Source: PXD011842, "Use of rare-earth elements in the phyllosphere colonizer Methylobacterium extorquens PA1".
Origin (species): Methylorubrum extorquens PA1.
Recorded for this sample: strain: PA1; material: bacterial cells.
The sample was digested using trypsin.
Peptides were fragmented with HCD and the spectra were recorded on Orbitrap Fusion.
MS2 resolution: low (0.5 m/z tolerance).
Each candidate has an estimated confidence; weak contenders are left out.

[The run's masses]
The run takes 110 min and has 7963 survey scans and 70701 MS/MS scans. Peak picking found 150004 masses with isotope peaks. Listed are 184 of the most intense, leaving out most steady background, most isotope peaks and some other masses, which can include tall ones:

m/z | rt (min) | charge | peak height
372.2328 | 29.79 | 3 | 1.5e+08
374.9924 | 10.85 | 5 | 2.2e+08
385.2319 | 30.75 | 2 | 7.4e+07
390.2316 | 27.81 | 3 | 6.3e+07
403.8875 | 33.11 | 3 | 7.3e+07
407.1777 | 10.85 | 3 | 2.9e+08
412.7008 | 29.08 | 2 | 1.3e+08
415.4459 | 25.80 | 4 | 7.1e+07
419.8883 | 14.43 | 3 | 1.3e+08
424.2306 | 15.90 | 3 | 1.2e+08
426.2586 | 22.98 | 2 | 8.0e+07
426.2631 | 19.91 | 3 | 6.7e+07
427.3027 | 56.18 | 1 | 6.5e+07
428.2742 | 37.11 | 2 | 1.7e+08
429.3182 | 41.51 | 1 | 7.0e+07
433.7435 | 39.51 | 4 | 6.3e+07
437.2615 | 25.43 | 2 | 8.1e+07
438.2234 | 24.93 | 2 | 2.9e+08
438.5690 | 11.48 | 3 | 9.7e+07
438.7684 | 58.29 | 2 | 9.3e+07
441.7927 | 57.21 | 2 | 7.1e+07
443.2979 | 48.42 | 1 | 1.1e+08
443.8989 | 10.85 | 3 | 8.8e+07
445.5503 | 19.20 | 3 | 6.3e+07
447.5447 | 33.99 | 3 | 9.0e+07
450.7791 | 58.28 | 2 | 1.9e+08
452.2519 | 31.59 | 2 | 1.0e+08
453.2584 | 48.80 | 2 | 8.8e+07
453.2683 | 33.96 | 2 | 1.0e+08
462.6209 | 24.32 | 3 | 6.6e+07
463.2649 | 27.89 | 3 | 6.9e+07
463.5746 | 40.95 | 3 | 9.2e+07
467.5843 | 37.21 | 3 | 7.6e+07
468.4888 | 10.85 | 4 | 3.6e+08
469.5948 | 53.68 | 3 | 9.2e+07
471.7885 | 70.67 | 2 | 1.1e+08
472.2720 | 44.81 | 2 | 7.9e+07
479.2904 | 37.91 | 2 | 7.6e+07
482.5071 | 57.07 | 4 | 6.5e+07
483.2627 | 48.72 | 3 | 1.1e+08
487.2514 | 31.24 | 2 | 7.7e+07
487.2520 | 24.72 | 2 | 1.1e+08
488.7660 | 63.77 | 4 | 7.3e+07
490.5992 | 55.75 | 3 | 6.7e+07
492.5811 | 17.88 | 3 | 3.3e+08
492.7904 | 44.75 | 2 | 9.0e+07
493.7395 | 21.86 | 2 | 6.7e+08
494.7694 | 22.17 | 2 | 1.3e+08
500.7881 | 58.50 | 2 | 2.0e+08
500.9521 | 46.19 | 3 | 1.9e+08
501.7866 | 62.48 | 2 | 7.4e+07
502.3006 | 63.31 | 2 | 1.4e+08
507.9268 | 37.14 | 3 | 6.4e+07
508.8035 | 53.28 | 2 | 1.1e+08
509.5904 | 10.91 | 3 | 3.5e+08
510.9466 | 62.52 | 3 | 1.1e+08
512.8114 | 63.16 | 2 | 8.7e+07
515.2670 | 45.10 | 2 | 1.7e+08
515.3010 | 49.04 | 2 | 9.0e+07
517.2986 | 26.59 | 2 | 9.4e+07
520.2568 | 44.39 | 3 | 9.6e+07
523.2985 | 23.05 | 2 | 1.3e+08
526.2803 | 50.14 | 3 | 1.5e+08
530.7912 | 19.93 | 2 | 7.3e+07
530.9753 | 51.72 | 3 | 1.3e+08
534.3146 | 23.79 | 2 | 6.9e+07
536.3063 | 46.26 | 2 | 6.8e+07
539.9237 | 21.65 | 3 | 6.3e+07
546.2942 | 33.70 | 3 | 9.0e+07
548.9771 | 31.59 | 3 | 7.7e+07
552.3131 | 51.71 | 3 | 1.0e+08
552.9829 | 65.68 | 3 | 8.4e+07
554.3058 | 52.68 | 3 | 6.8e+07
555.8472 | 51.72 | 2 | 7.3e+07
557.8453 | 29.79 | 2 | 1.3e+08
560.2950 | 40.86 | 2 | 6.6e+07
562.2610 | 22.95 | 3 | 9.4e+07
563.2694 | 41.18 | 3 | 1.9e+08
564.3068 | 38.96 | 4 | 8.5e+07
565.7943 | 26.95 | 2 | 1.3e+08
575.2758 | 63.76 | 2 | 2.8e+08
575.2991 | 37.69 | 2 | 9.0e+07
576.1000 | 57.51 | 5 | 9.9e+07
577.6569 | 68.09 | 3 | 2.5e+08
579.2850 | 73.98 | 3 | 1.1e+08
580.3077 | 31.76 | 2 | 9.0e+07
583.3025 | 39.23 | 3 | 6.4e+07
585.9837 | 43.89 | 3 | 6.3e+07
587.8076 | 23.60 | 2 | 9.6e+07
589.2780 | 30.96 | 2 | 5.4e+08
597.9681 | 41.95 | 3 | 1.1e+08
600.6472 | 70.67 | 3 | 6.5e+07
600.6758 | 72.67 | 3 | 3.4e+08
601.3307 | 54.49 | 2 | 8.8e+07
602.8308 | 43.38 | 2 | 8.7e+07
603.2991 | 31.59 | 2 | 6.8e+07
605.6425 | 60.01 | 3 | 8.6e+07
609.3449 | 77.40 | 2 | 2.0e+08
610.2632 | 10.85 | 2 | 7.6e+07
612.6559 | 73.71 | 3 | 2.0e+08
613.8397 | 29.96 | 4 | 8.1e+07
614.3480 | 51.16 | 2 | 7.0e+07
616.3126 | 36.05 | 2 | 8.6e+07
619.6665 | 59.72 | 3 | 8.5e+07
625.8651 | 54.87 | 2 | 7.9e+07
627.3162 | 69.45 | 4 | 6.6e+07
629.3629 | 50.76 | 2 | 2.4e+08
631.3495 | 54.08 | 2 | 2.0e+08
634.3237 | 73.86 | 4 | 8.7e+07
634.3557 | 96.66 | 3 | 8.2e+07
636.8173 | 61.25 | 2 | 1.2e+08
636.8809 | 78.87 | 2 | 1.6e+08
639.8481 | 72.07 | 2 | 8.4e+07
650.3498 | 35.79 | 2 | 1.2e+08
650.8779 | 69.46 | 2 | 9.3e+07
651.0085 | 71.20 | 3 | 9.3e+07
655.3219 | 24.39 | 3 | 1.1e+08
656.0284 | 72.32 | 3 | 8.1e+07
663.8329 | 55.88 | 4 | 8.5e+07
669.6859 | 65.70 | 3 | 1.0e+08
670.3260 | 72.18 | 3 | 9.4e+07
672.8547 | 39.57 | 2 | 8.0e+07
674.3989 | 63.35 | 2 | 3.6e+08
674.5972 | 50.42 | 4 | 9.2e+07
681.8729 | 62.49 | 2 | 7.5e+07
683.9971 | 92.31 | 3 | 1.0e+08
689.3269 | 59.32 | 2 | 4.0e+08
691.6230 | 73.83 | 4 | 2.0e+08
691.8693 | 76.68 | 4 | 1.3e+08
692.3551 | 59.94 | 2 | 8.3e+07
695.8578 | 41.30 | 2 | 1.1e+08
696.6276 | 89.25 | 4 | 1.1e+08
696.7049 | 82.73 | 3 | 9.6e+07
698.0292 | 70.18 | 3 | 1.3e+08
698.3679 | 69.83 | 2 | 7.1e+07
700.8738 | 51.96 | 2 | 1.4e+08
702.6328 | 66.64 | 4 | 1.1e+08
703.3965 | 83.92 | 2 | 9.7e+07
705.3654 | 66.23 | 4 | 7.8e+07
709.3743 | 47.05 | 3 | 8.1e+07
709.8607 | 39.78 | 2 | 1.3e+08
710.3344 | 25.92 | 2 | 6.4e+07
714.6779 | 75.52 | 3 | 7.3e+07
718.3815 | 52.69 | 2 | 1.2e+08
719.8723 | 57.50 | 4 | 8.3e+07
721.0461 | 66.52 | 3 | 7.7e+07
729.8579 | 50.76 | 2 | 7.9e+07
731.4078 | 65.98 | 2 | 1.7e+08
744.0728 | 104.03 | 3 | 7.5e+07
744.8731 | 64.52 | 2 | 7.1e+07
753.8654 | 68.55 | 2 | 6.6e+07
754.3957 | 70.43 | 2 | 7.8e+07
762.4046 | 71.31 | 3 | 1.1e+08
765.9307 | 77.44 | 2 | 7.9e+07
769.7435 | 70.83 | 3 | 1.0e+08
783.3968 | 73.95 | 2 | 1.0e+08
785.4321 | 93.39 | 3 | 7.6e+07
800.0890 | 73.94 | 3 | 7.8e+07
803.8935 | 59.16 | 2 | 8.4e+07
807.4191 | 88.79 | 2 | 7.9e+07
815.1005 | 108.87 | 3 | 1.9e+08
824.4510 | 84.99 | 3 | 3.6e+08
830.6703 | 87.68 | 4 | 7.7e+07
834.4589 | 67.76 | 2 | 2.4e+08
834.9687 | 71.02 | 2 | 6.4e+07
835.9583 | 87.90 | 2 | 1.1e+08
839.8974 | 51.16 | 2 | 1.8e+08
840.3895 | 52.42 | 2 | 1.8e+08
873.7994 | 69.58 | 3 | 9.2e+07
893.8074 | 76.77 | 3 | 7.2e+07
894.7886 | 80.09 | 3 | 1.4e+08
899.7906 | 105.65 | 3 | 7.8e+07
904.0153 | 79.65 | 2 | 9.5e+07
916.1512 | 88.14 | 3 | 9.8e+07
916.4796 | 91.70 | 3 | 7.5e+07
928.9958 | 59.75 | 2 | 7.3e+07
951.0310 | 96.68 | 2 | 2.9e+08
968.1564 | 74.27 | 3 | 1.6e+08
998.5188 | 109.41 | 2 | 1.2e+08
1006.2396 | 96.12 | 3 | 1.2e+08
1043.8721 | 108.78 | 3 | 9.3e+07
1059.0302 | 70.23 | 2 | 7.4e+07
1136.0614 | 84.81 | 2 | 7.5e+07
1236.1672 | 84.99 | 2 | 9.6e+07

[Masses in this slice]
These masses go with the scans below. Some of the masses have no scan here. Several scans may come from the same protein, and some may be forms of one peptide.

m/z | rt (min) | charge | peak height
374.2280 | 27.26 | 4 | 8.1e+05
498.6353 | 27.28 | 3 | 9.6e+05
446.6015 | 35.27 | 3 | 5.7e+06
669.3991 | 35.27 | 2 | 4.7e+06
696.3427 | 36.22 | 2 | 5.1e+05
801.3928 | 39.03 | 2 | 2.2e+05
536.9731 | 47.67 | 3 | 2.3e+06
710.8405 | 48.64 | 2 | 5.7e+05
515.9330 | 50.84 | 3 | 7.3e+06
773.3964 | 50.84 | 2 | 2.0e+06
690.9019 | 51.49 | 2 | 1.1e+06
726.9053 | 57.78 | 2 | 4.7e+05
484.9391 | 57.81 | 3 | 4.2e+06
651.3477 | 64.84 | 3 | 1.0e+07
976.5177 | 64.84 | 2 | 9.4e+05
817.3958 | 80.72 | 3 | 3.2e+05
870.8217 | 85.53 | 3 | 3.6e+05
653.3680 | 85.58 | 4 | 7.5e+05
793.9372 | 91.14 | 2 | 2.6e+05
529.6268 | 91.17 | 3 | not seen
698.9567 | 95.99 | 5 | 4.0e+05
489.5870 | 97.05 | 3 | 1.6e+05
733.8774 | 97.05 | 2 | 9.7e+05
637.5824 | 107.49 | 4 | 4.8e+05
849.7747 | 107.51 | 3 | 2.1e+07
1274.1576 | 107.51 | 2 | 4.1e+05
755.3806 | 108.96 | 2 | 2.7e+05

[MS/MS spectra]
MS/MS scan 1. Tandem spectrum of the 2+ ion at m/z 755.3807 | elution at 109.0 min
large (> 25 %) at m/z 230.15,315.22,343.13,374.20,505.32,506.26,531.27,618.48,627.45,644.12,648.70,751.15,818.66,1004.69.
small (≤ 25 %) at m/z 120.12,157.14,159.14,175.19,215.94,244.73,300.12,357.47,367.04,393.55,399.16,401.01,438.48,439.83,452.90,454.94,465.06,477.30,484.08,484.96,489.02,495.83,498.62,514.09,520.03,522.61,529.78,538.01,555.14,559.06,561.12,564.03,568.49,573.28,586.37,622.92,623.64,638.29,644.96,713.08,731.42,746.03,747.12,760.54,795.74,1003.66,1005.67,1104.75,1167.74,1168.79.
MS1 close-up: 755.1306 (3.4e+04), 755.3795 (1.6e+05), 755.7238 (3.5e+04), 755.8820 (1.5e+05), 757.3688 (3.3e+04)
Ions assigned: 175.19 y1 +R, 374.20 y3 +AQ, 505.32 y4 +M, 618.48 y5 +L, 731.42 y6 +I, 818.66 y7 +S, 1004.69 y8 +W, 1167.74 y9 +Y, 230.15 b2 +[Carbamyl]-DA, 343.13 b3 +L, 506.26 b4 +Y, 157.14 y1-H2O, 315.22 a3, 1168.79 y9 iso1
Sequence: [Carbamyl]-DALYWSILMAQR (0.90)

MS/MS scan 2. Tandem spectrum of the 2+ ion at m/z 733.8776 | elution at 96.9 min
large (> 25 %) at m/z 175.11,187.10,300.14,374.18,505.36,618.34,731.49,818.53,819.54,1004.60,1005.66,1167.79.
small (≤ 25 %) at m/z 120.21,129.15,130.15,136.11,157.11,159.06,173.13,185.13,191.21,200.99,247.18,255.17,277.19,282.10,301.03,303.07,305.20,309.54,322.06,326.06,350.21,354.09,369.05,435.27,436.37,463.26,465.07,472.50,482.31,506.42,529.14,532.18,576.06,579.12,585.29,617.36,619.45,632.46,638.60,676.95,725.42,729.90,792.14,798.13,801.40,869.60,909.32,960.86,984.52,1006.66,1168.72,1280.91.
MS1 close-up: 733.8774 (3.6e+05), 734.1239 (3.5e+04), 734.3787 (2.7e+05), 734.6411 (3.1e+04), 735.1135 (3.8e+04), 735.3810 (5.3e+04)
Compared with scan 1, the neutral mass is about 43.01 Da lighter. The peaks in common include scan 1's y1, y3, y4, y5, y6, y7, y8 and y9. Shifted by that mass: scan 1's b2 to 187.10, b3 to 300.14, b4 to 463.26.
Ions assigned: 175.11 y1 +R, 303.07 y2 +Q, 374.18 y3 +A, 505.36 y4 +M, 618.34 y5 +L, 731.49 y6 +I, 818.53 y7 +S, 1004.60 y8 +W, 1167.79 y9 +Y, 1280.91 y10 +L, 187.10 b2 +DA, 300.14 b3 +L, 463.26 b4 +Y, 157.11 y1-H2O, 801.40 y7-NH3, 282.10 b3-H2O, 435.27 a4, 136.11 Imm-Y, 506.42 y4 iso1, 619.45 y5 iso1, 819.54 y7 iso1, 1005.66 y8 iso1, 1168.72 y9 iso1
Sequence: DALYWSILMAQR (0.99)

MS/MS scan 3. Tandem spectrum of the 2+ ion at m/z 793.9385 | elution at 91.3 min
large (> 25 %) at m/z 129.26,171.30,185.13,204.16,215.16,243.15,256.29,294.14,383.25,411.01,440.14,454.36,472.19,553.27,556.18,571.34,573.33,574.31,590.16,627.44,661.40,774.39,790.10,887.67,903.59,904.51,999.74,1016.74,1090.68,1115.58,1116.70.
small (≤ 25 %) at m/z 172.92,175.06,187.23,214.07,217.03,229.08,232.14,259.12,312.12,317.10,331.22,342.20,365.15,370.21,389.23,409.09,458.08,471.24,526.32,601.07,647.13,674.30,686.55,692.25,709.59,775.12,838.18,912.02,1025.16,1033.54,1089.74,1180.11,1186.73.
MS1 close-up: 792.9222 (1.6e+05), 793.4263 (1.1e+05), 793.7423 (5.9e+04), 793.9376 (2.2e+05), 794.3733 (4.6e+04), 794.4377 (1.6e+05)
Ions assigned: 204.16 y2 +KG, 317.10 y3 +L, 574.31 y5 +QE, 661.40 y6 +S, 774.39 y7 +L, 887.67 y8 +I, 1016.74 y9 +E, 1115.58 y10 +V, 1186.73 y11 +A, 243.15 b2 +EL, 472.19 b5 +SAA, 571.34 b6 +V, 187.23 y2-NH3, 312.12 b3-H2O, 383.25 b4-H2O, 454.36 b5-H2O, 553.27 b6-H2O, 215.16 a2, 1116.70 y10 iso1
Sequence: ELSAAVEILSQELKG (0.99)

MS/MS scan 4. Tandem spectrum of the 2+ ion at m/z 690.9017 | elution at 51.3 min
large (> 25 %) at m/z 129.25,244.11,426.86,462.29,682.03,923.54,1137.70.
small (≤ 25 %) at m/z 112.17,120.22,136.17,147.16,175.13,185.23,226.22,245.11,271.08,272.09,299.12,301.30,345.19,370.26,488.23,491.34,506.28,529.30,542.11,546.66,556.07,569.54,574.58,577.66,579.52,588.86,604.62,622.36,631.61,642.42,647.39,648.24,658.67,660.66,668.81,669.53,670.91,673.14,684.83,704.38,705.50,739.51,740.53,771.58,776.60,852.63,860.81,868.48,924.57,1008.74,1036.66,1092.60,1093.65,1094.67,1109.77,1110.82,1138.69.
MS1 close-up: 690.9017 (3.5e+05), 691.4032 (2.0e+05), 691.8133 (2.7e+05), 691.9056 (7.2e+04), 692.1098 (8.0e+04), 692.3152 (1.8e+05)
Ions assigned: 147.16 y1 +K, 244.11 y2 +P, 345.19 y3 +T, 529.30 y5 +AL, 642.42 y6 +I, 556.07 y11^2, 271.08 b2 +[Carbamyl]-AR, 739.51 b7, 852.63 b8 +I, 426.86 b8^2, 923.54 b9 +A, 462.29 b9^2, 1036.66 b10 +L, 1137.70 b11 +T, 569.54 b11^2, 129.25 y1-H2O, 226.22 y2-H2O, 1092.60 y11-H2O, 1093.65 y11-NH3, 622.36 b6-H2O, 682.03 precursor-H2O^2, 740.53 b7 iso1, 924.57 b9 iso1, 1094.67 y11-NH3 iso1, 1138.69 b11 iso1
Sequence: [Carbamyl]-ARPNASVIALTPK (0.60)

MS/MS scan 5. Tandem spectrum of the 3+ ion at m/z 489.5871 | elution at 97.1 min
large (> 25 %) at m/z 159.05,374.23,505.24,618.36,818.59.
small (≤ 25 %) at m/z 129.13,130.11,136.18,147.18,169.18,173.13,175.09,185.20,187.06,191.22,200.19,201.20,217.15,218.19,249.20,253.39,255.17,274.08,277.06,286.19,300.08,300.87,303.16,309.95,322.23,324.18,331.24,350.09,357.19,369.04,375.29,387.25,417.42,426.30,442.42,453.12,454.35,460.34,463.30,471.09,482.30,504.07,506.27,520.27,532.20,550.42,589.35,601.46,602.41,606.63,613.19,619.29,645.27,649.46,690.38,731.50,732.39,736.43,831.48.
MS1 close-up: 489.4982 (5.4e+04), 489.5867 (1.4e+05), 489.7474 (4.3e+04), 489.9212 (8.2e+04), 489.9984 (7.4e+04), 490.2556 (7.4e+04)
Same neutral mass as scan 2, at another charge and at about the same time. Shared peaks include scan 2's b4, y1, y2, y3, y4, y5, y6 and y7.
Ions assigned: 175.09 y1 +R, 303.16 y2 +Q, 374.23 y3 +A, 505.24 y4 +M, 618.36 y5 +L, 731.50 y6 +I, 818.59 y7 +S, 187.06 b2 +DA, 300.08 b3 +L, 463.30 b4 +Y, 649.46 b5 +W, 736.43 b6 +S, 369.04 b6^2, 286.19 y2-NH3, 136.18 Imm-Y, 375.29 y3 iso1, 506.27 y4 iso1, 619.29 y5 iso1, 732.39 y6 iso1
Sequence: DALYWSILMAQR (0.99)

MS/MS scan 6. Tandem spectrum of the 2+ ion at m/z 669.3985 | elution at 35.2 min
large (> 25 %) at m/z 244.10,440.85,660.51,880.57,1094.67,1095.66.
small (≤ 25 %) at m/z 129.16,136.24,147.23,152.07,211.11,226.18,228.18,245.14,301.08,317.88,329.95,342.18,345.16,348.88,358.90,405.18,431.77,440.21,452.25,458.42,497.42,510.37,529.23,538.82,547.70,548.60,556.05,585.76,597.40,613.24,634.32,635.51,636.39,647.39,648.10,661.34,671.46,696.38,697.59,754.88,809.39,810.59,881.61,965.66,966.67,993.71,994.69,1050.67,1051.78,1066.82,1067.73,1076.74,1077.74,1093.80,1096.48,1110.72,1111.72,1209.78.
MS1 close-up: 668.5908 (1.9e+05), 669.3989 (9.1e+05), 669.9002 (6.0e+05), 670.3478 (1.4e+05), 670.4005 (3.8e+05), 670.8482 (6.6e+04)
Ions assigned: 147.23 y1 +K, 244.10 y2 +P, 345.16 y3 +T, 458.42 y4 +L, 529.23 y5 +A, 1110.72 y11, 556.05 y11^2, 228.18 b2 +AR, 510.37 b5 +PNA, 597.40 b6 +S, 696.38 b7 +V, 809.39 b8 +I, 880.57 b9 +A, 440.85 b9^2, 993.71 b10 +L, 1094.67 b11 +T, 129.16 y1-H2O, 226.18 y2-H2O, 1093.80 y11-NH3, 211.11 b2-NH3, 1076.74 b11-H2O, 965.66 a10, 660.51 precursor-H2O^2, 881.61 b9 iso1, 994.69 b10 iso1, 1077.74 b11-H2O iso1, 1095.66 b11 iso1, 1111.72 y11 iso1
Sequence: ARPNASVIALTPK (0.99)

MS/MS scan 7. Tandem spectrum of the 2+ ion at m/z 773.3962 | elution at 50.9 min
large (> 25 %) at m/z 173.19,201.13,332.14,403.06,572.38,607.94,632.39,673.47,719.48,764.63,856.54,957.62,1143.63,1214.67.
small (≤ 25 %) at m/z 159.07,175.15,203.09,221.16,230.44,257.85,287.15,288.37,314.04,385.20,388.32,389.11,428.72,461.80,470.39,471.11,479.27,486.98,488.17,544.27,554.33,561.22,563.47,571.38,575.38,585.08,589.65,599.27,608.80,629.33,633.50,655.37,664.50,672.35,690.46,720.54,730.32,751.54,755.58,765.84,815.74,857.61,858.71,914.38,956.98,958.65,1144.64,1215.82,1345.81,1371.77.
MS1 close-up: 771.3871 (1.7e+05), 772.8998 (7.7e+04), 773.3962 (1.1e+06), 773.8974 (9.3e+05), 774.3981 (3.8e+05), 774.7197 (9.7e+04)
Ions assigned: 175.15 y1 +R, 488.17 y4 +TVL, 575.38 y5 +S, 632.39 y6 +G, 719.48 y7 +S, 856.54 y8 +H, 428.72 y8^2, 957.62 y9 +T, 479.27 y9^2, 1143.63 y10 +W, 572.38 y10^2, 1214.67 y11 +A, 607.94 y11^2, 1345.81 y12 +M, 673.47 y12^2, 201.13 b2 +SI, 332.14 b3 +M, 403.06 b4 +A, 690.46 b6 +WT, 914.38 b8 +HS, 1371.77 b13, 563.47 y10-H2O^2, 664.50 y12-H2O^2, 314.04 b3-H2O, 385.20 b4-H2O, 571.38 b5-H2O, 672.35 b6-H2O, 173.19 a2, 764.63 precursor-H2O^2, 159.07 Imm-W, 633.50 y6 iso1, 720.54 y7 iso1, 857.61 y8 iso1, 958.65 y9 iso1, 1144.64 y10 iso1, 1215.82 y11 iso1
Sequence: SIMAWTHSGSTVLR (0.99)

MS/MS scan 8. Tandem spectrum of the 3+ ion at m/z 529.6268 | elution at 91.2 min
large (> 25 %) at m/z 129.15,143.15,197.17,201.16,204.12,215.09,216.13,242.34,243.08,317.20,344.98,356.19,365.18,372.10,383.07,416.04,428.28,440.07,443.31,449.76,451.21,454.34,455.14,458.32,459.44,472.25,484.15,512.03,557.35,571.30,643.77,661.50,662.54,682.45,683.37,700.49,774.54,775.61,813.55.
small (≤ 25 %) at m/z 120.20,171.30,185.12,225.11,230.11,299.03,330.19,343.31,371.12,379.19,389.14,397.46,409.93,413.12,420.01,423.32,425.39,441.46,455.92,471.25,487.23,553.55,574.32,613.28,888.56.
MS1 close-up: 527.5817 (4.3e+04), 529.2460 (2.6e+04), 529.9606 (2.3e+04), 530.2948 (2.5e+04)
The same neutral mass as scan 3, at another charge and at about the same time. Recurring here: that scan's b2, b5, y2, y3, y5, y6 and y7.
Ions assigned: 204.12 y2 +KG, 317.20 y3 +L, 574.32 y5 +QE, 661.50 y6 +S, 774.54 y7 +L, 243.08 b2 +EL, 330.19 b3 +S, 472.25 b5 +AA, 700.49 b7 +VE, 813.55 b8 +I, 428.28 y4-H2O, 225.11 b2-H2O, 215.09 a2, 571.30 b6 or b11^2
Sequence: ELSAAVEILSQELKG (0.99)

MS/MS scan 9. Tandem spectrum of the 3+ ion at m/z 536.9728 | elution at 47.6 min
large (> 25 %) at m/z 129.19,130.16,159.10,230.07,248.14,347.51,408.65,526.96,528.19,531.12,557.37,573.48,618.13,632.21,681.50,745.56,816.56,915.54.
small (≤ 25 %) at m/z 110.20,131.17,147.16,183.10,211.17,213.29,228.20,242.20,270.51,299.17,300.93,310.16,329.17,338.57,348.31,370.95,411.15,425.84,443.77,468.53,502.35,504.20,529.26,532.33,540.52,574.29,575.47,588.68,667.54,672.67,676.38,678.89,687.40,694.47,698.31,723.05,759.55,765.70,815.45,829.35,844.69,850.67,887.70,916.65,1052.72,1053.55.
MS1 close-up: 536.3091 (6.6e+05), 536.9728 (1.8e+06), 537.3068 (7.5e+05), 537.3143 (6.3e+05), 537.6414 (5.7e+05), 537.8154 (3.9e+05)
Ions assigned: 147.16 y1 +K, 248.14 y2 +T, 347.51 y3 +V, 557.37 y5 +PI, 694.47 y6 +H, 850.67 y8 +GV, 425.84 y8^2, 502.35 b4, 573.48 b5 +A, 759.55 b6 +W, 816.56 b7 +G, 408.65 b7^2, 915.54 b8 +V, 1052.72 b9 +H, 526.96 b9^2, 575.47 b10^2 +P, 632.21 b11^2 +I, 681.50 b12^2 +V, 540.52 y5-NH3, 672.67 b12-H2O^2, 723.05 b13-H2O^2, 242.20 a2, 129.19 a1 or y1-H2O, 531.12 precursor-H2O^3, 110.20 Imm-H, 159.10 Imm-W, 574.29 b5 iso1, 916.65 b8 iso1, 1053.55 b9 iso1
Sequence: RLTMAWGVHPIVTK (0.99)

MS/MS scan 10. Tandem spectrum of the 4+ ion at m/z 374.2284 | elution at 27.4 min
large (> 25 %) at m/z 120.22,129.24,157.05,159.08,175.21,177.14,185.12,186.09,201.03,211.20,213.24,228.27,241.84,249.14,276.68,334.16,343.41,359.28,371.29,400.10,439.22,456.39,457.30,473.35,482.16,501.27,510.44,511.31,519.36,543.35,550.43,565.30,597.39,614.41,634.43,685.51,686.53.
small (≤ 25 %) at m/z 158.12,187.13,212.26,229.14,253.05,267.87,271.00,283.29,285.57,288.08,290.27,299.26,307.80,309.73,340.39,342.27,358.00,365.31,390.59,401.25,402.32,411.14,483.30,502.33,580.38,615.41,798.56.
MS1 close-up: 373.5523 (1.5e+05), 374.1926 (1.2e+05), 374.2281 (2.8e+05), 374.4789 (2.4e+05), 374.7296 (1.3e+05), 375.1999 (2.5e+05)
Against scan 6, this peptide measures about 156.10 Da heavier. Recurring here: that scan's b2, b5 and b6. Moved by the same mass: scan 6's y3 to 501.27 (y4 here), y4 to 614.41 (y5 here), y5 to 685.51 (y6 here).
Ions assigned: 175.21 y1 +R, 501.27 y4 +TPK, 614.41 y5 +L, 307.80 y5^2, 685.51 y6 +A, 343.41 y6^2, 798.56 y7 +I, 228.27 b2 +AR, 439.22 b4 +PN, 510.44 b5 +A, 597.39 b6 +S, 299.26 b6^2, 157.05 y1-H2O, 580.38 b6-NH3, 400.10 y7^2 or y3, 615.41 y5 iso1, 686.53 y6 iso1
Sequence: ARPNASVIALTPKR (0.99)

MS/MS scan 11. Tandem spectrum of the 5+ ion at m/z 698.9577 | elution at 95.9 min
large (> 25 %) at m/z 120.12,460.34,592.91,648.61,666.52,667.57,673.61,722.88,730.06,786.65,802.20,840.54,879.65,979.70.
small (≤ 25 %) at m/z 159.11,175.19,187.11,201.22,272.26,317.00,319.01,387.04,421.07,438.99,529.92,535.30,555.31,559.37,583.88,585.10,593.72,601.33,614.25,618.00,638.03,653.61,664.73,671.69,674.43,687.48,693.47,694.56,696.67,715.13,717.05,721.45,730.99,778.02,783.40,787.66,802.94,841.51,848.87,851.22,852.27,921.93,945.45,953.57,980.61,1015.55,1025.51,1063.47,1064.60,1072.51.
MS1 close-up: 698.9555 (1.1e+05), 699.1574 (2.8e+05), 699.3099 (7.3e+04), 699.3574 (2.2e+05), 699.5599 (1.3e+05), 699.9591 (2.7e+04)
Ions assigned: 175.19 y1 +R, 460.34 y4 +SVV, 559.37 y5 +V, 783.40 y7 +SH, 840.54 y8 +G, 953.57 y9 +L, 592.91 y12^2 +GSS, 666.52 y13^2 +F, 722.88 y14^2 +L, 802.20 y16^2 +SA, 317.00 b3 +SND, 1063.47 b10, 638.03 b12^2 +PN, 673.61 b13^2 +A, 730.06 b14^2 +L, 786.65 b15^2 +I, 851.22 b16^2 +E, 879.65 b17^2 +G, 945.45 b18^2 +M, 979.70 b19-H2O^2, 120.12 Imm-F, 841.51 y8 iso1, 1064.60 b10 iso1
Sequence: SNDAHARPVDPNALIEGMSALFGSSLGSHVSVVR (0.99)

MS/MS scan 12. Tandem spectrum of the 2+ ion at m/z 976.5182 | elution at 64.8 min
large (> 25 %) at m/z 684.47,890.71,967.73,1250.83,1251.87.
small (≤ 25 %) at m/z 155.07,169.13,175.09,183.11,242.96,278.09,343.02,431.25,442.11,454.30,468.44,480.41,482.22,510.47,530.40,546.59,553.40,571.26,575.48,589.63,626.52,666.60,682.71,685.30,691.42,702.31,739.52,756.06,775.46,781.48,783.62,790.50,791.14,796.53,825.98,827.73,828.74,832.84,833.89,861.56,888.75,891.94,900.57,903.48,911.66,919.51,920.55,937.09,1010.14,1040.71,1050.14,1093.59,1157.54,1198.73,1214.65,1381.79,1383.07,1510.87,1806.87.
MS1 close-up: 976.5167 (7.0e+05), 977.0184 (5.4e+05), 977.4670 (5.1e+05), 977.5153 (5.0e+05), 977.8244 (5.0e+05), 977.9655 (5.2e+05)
Ions assigned: 175.09 y1 +R, 431.25 y3 +QK, 530.40 y4 +V, 684.47 y6 +PG, 783.62 y7 +V, 911.66 y8 +Q, 1040.71 y9 +E, 1250.83 y11 +PL, 1381.79 y12 +M, 691.42 y12^2, 1510.87 y13 +E, 756.06 y13^2, 833.89 y15^2 +GV, 890.71 y16^2 +L, 343.02 b4, 442.11 b5 +V, 571.26 b6 +E, 702.31 b7 +M, 666.60 y6-H2O, 796.53 y14-H2O^2, 155.07 b2-H2O, 553.40 b6-H2O, 781.48 b8-H2O, 967.73 precursor-H2O^2, 685.30 y6 iso1, 1251.87 y11 iso1
Sequence: GDLGVEMPLEQVPGVQKR (0.99)

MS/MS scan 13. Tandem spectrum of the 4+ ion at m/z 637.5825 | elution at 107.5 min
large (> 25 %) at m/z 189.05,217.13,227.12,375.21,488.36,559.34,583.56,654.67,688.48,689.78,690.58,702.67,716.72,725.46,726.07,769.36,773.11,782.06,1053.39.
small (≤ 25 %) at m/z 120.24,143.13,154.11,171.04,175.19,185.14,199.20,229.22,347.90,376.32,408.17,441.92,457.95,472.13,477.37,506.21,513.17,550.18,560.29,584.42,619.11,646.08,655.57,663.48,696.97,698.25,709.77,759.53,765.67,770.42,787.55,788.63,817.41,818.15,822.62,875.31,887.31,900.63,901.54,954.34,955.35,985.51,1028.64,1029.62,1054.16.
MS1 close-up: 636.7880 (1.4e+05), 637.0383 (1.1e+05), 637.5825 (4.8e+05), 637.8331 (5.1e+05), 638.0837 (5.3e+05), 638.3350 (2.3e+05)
Ions assigned: 175.19 y1 +R, 375.21 y3 +SL, 488.36 y4 +L, 559.34 y5 +A, 688.48 y6 +E, 787.55 y7 +V, 900.63 y8 +I, 1028.64 y9 +Q, 583.56 y10^2 +H, 619.11 y11^2 +A, 654.67 y12^2 +A, 689.78 y13^2 +A, 725.46 y14^2 +A, 782.06 y15^2 +I, 817.41 y16^2 +A, 875.31 y17^2 +D, 954.34 y19^2 +AS, 1053.39 y21^2 +PT, 702.67 y21^3, 217.13 b2 +SE, 985.51 b10, 189.05 a2, 376.32 y3 iso1, 560.29 y5 iso1, 788.63 y7 iso1, 901.54 y8 iso1, 1029.62 y9 iso1
Sequence: SEPEPTASDAIAAAAHQIVEALSLR (0.99)

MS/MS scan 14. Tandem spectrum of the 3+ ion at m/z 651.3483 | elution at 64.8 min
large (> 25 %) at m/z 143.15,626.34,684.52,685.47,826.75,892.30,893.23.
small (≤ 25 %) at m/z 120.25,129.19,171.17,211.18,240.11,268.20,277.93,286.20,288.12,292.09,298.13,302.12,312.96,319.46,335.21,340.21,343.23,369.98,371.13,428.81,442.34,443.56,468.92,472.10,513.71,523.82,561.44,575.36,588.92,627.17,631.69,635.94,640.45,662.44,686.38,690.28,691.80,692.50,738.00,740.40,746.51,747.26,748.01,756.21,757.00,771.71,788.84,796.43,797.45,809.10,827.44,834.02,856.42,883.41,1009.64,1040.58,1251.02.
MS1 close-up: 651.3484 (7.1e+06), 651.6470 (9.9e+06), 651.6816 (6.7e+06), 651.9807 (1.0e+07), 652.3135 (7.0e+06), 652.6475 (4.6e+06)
The same neutral mass as scan 12, in a different charge state and at about the same time. The peaks in common include that scan's b4, b5, y6, y9, y13^2 and y15^2.
Ions assigned: 684.52 y6, 1040.58 y9 +EQV, 756.21 y13^2, 834.02 y15^2 +GV, 343.23 b4, 442.34 b5 +V, 796.43 y14-H2O^2, 268.20 b3-H2O
Sequence: GDLGVEMPLEQVPGVQKR (0.90)

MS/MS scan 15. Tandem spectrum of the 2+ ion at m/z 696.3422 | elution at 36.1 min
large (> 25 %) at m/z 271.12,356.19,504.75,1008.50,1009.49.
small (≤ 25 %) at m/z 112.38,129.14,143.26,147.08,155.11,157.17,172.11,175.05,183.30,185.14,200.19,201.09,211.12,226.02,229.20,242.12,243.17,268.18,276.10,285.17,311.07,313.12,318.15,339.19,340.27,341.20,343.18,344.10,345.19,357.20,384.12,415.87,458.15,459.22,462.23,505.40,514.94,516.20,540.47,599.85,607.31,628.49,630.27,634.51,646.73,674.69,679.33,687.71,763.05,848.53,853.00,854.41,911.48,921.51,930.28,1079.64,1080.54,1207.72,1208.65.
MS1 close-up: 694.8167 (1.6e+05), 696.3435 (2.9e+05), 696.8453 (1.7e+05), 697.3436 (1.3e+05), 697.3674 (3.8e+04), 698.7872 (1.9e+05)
Ions assigned: 175.05 y1 +R, 276.10 y2 +T, 607.31 y5 +MTV, 854.41 y7 +C[Carbamidomethyl]S, 911.48 y8 +G, 1008.50 y9 +P, 504.75 y9^2, 1079.64 y10 +A, 540.47 y10^2, 1207.72 y12 +GA, 185.14 b2 +LA, 242.12 b3 +G, 313.12 b4 +A, 384.12 b5 +A, 459.22 y4-NH3, 285.17 a4, 356.19 a5, 157.17 a2 or y1-H2O, 1009.49 y9 iso1, 1080.54 y10 iso1, 1208.65 y12 iso1
Sequence: LAGAAPGC[Carbamidomethyl]SMTVTR (0.99)

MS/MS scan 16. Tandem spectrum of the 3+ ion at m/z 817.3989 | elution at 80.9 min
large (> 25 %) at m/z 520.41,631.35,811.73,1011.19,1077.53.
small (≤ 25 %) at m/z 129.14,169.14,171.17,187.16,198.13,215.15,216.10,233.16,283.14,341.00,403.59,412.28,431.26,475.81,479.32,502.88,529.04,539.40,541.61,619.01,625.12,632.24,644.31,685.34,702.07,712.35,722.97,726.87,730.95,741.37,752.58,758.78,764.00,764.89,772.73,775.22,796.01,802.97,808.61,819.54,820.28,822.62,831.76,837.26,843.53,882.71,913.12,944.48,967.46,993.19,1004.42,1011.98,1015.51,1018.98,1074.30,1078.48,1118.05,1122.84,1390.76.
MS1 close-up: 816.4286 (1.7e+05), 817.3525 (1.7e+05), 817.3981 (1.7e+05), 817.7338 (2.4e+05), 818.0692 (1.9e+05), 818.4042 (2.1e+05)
Ions assigned: 631.35 y5, 843.53 y7 +PD, 1077.53 y9 +PH, 539.40 y9^2, 913.12 y16^2, 1011.19 y18^2 +PV, 215.15 b2 +LT, 1074.30 b20^2, 412.28 b4-H2O, 726.87 b14-H2O^2, 187.16 a2, 685.34 a7, 632.24 y5 iso1, 1078.48 y9 iso1
Sequence: LTNTPVSDFLDGIPHPDPETER (0.90)

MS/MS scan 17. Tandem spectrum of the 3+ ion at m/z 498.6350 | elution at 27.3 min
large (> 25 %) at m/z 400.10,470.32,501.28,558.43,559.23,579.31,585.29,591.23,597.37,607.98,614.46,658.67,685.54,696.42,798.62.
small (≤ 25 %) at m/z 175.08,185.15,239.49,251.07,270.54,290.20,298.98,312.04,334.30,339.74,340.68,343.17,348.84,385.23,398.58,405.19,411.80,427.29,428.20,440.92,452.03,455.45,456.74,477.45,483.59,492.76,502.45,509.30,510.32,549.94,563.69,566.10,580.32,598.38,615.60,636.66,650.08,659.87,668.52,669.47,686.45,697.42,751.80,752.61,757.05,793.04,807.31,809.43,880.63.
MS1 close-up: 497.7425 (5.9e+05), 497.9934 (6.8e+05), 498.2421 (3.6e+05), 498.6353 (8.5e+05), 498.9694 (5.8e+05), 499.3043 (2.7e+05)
Same neutral mass as scan 10, in a different charge state and at about the same time. The peaks in common include scan 10's b6, y1, y4, y5, y6 and y7.
Ions assigned: 175.08 y1 +R, 501.28 y4 +TPK, 614.46 y5 +L, 685.54 y6 +A, 798.62 y7 +I, 400.10 y7^2, 585.29 y11^2, 597.37 b6, 696.42 b7 +V, 348.84 b7^2, 809.43 b8 +I, 579.31 b6-H2O, 880.63 b9 or y8-NH3, 502.45 y4 iso1, 598.38 b6 iso1, 615.60 y5 iso1, 686.45 y6 iso1, 697.42 b7 iso1
Sequence: ARPNASVIALTPKR (0.99)

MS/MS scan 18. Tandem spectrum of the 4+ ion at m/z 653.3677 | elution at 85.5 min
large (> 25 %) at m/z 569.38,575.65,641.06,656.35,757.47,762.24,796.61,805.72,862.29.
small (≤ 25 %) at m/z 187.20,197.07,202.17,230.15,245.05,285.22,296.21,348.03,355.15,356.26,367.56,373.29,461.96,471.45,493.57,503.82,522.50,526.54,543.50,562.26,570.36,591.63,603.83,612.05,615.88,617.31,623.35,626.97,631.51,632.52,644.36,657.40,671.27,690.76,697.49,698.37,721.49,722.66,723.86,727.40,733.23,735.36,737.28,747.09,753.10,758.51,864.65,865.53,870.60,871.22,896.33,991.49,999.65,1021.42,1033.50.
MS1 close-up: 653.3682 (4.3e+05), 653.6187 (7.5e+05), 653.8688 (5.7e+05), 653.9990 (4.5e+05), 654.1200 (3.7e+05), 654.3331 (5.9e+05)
Ions assigned: 373.29 y3 +PTR, 187.20 y3^2, 569.38 y5 +PV, 656.35 y6 +S, 757.47 y7 +T, 870.60 y8 +I, 575.65 b11^2, 641.06 b12^2 +M, 697.49 b13^2 +L, 805.72 b15^2 +ES, 871.22 b16^2 +M, 356.26 y3-NH3, 753.10 b14-H2O^2, 796.61 b15-H2O^2, 862.29 b16-H2O^2, 762.24 b14^2 or y21^3, 570.36 y5 iso1, 657.40 y6 iso1, 758.51 y7 iso1
Sequence: RLGKPVVVATQMLESMITSPVPTR (0.90)

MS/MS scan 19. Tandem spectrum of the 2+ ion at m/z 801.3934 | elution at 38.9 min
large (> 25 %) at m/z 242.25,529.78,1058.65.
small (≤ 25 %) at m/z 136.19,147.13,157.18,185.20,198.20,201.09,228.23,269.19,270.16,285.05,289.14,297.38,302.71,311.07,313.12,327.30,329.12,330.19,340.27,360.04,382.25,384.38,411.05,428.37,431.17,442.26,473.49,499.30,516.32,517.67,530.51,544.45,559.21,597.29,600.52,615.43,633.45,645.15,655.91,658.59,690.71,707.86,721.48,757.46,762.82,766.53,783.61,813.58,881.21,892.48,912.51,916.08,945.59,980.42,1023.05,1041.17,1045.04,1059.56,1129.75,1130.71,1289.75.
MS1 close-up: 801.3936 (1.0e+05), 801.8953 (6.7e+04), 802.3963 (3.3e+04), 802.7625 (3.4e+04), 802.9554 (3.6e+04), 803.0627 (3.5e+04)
Ions assigned: 147.13 y1 +K, 633.45 y6, 762.82 y7 +E, 1058.65 y10 +PQA, 529.78 y10^2, 1129.75 y11 +A, 1289.75 y12 +C[Carbamidomethyl], 185.20 b2 +AL, 242.25 b3 +G, 313.12 b4 +A, 544.45 b6 +C[Carbamidomethyl]A, 228.23 y2-H2O, 615.43 y6-H2O, 157.18 a2, 516.32 a6, 473.49 y5 or b5, 1059.56 y10 iso1, 1130.71 y11 iso1
Sequence: ALGAC[Carbamidomethyl]APQAEC[Carbamidomethyl]GAVVK (0.99)

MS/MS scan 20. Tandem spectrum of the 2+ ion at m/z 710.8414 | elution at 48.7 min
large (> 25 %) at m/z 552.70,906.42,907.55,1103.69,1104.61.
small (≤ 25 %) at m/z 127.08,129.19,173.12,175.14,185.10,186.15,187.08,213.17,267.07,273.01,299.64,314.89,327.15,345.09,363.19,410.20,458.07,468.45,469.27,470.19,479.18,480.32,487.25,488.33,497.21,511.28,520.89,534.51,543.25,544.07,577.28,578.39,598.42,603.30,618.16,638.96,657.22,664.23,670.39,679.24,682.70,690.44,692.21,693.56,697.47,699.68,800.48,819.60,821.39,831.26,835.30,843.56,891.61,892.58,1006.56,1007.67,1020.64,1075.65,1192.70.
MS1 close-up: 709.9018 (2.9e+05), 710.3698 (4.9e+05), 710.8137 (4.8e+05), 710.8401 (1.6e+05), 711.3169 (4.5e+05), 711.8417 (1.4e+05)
Ions assigned: 175.14 y1 +R, 363.19 y3 +ST, 577.28 y5 +TI, 891.61 y9, 1006.56 y10 +D, 1103.69 y11 +P, 552.70 y11^2, 618.16 y12^2 +M, 187.08 b2 +DA, 345.09 y3-H2O, 578.39 y5 iso1, 892.58 y9 iso1, 1007.67 y10 iso1
Sequence: DAMPDGGTVTISTR (0.99)

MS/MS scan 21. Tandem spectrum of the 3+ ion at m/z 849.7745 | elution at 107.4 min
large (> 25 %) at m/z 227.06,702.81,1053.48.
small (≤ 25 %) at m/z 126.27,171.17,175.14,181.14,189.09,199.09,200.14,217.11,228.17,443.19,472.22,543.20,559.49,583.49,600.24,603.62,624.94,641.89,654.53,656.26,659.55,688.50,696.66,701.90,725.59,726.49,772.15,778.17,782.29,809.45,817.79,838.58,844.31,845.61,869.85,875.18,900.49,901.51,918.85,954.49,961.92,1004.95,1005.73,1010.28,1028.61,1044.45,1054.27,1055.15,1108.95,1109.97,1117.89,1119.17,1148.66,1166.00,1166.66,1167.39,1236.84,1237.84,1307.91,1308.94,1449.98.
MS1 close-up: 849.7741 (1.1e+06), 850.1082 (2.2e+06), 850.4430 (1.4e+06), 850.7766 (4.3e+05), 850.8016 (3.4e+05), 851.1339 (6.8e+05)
The same neutral mass as scan 13, at another charge and at about the same time. The peaks in common include that scan's y9, y10^2, y14^2, y16^2, y17^2, y19^2, y21^2 and y21^3.
Ions assigned: 175.14 y1 +R, 559.49 y5, 688.50 y6 +E, 900.49 y8 +IV, 1028.61 y9 +Q, 583.49 y10^2 +H, 1236.84 y11 +A, 1307.91 y12 +A, 1449.98 y14 +AA, 725.59 y14^2, 817.79 y16^2 +AI, 875.18 y17^2 +D, 918.85 y18^2 +S, 954.49 y19^2 +A, 1053.48 y21^2 +PT, 702.81 y21^3, 1117.89 y22^2 +E, 1166.00 y23^2 +P, 778.17 y23^3, 217.11 b2 +SE, 443.19 b4 +PE, 656.26 b14^2, 1148.66 y10-NH3, 199.09 b2-H2O, 189.09 a2, 1308.94 y12 iso1
Sequence: SEPEPTASDAIAAAAHQIVEALSLR (0.99)

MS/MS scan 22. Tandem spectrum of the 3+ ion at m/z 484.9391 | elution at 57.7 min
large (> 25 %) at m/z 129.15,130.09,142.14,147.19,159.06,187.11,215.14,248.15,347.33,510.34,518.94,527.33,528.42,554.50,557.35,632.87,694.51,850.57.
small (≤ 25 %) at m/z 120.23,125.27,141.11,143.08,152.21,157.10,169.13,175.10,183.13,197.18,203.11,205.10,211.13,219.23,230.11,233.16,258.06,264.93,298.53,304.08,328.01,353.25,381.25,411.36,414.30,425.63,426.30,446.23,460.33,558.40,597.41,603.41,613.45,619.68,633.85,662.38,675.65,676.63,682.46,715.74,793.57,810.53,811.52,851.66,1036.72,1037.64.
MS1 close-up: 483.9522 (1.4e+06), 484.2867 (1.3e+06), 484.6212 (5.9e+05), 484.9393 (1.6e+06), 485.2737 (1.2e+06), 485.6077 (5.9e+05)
Against scan 9, the neutral mass is about 156.10 Da lighter. Shared peaks include that scan's y1, y2, y3, y5, y6 and y8.
Ions assigned: 147.19 y1 +K, 248.15 y2 +T, 347.33 y3 +V, 460.33 y4 +I, 557.35 y5 +P, 694.51 y6 +H, 793.57 y7 +V, 850.57 y8 +G, 1036.72 y9 +W, 518.94 y9^2, 554.50 y10^2 +A, 215.14 b2 +LT, 129.15 y1-H2O, 197.18 b2-H2O, 187.11 a2, 603.41 b5 or b11^2, 159.06 Imm-W, 558.40 y5 iso1, 851.66 y8 iso1, 1037.64 y9 iso1
Sequence: LTMAWGVHPIVTK (0.99)

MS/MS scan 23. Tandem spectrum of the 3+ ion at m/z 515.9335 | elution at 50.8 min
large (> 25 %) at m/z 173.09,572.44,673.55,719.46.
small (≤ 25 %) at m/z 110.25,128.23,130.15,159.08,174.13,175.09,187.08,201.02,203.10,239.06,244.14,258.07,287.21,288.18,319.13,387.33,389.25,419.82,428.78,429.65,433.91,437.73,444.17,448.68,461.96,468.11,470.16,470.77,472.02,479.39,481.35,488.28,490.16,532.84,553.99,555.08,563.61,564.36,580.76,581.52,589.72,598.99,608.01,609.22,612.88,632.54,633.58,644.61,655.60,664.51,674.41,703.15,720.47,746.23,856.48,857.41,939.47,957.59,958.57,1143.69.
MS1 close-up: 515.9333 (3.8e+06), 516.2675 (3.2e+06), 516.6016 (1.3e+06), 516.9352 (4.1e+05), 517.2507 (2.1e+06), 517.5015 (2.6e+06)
Same neutral mass as scan 7, in a different charge state and at about the same time. The peaks in common include scan 7's y8, y8^2, y9, y9^2, y10, y10^2, y11^2 and y12^2.
Ions assigned: 175.09 y1 +R, 387.33 y3 +VL, 488.28 y4 +T, 632.54 y6 +GS, 719.46 y7 +S, 856.48 y8 +H, 428.78 y8^2, 957.59 y9 +T, 479.39 y9^2, 1143.69 y10 +W, 572.44 y10^2, 608.01 y11^2 +A, 673.55 y12^2 +M, 201.02 b2 +SI, 419.82 y8-H2O^2, 598.99 y11-H2O^2, 664.51 y12-H2O^2, 173.09 a2, 110.25 Imm-H, 159.08 Imm-W, 633.58 y6 iso1, 720.47 y7 iso1, 857.41 y8 iso1, 958.57 y9 iso1
Sequence: SIMAWTHSGSTVLR (0.99)

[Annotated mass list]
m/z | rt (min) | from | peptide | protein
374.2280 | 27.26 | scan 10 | ARPNASVIALTPKR | pyk
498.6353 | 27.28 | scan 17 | ARPNASVIALTPKR | pyk
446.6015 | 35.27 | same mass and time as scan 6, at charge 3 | ARPNASVIALTPK | pyk
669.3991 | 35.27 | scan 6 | ARPNASVIALTPK | pyk
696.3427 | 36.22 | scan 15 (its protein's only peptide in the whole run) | LAGAAPGC[Carbamidomethyl]SMTVTR | DUF1007 family protein (A0AAX3WJ03) (rests on one peptide)
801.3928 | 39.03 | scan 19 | ALGAC[Carbamidomethyl]APQAEC[Carbamidomethyl]GAVVK | alr
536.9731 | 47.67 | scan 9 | RLTMAWGVHPIVTK | pyk
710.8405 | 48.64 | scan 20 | DAMPDGGTVTISTR | histidine kinase (A0A1S1P081)
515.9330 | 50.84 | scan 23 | SIMAWTHSGSTVLR | pyk
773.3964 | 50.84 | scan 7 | SIMAWTHSGSTVLR | pyk
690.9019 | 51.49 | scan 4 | [Carbamyl]-ARPNASVIALTPK (uncertain) | pyk, if the peptide is right
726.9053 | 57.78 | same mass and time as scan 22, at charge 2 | LTMAWGVHPIVTK | pyk
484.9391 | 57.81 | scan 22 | LTMAWGVHPIVTK | pyk
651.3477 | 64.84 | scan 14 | GDLGVEMPLEQVPGVQKR | pyk
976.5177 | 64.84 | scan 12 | GDLGVEMPLEQVPGVQKR | pyk
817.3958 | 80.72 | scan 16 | LTNTPVSDFLDGIPHPDPETER | Transcriptional regulator (A0A1S1P221)
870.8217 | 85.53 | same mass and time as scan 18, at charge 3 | RLGKPVVVATQMLESMITSPVPTR | pyk
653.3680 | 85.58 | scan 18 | RLGKPVVVATQMLESMITSPVPTR | pyk
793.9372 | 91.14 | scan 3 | ELSAAVEILSQELKG | Transcriptional regulator (A0A1S1P221)
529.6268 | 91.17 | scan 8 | ELSAAVEILSQELKG | Transcriptional regulator (A0A1S1P221)
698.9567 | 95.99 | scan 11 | SNDAHARPVDPNALIEGMSALFGSSLGSHVSVVR | histidine kinase (A0A1S1P081)
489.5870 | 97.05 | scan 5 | DALYWSILMAQR | pyk
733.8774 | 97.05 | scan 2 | DALYWSILMAQR | pyk
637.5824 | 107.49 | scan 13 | SEPEPTASDAIAAAAHQIVEALSLR | pyk
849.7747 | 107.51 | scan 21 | SEPEPTASDAIAAAAHQIVEALSLR | pyk
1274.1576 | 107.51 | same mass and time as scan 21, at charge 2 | SEPEPTASDAIAAAAHQIVEALSLR | pyk
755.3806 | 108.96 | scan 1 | [Carbamyl]-DALYWSILMAQR | pyk

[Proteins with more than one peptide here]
- Scans 1, 2, 5, 6, 7, 9, 10, 12, 13, 14, 17, 18, 21, 22 and 23: 9 peptides of Pyruvate kinase (pyk, A0A1S1P7P5, Methylorubrum extorquens). These scans cover residues 242-259, 266-289, 335-385, 389-402 and 407-420 of its 478 residues. Scan 4 may belong here too.
- Scans 3, 8 and 16: 2 peptides of Transcriptional regulator (BK022_20170, A0A1S1P221, Methylorubrum extorquens). These scans cover residues 63-84 and 121-135 of its 135 residues.
- Scans 11 and 20: 2 peptides of histidine kinase (BK022_24660, A0A1S1P081, Methylorubrum extorquens). These scans cover residues 324-357 and 386-399 of its 622 residues.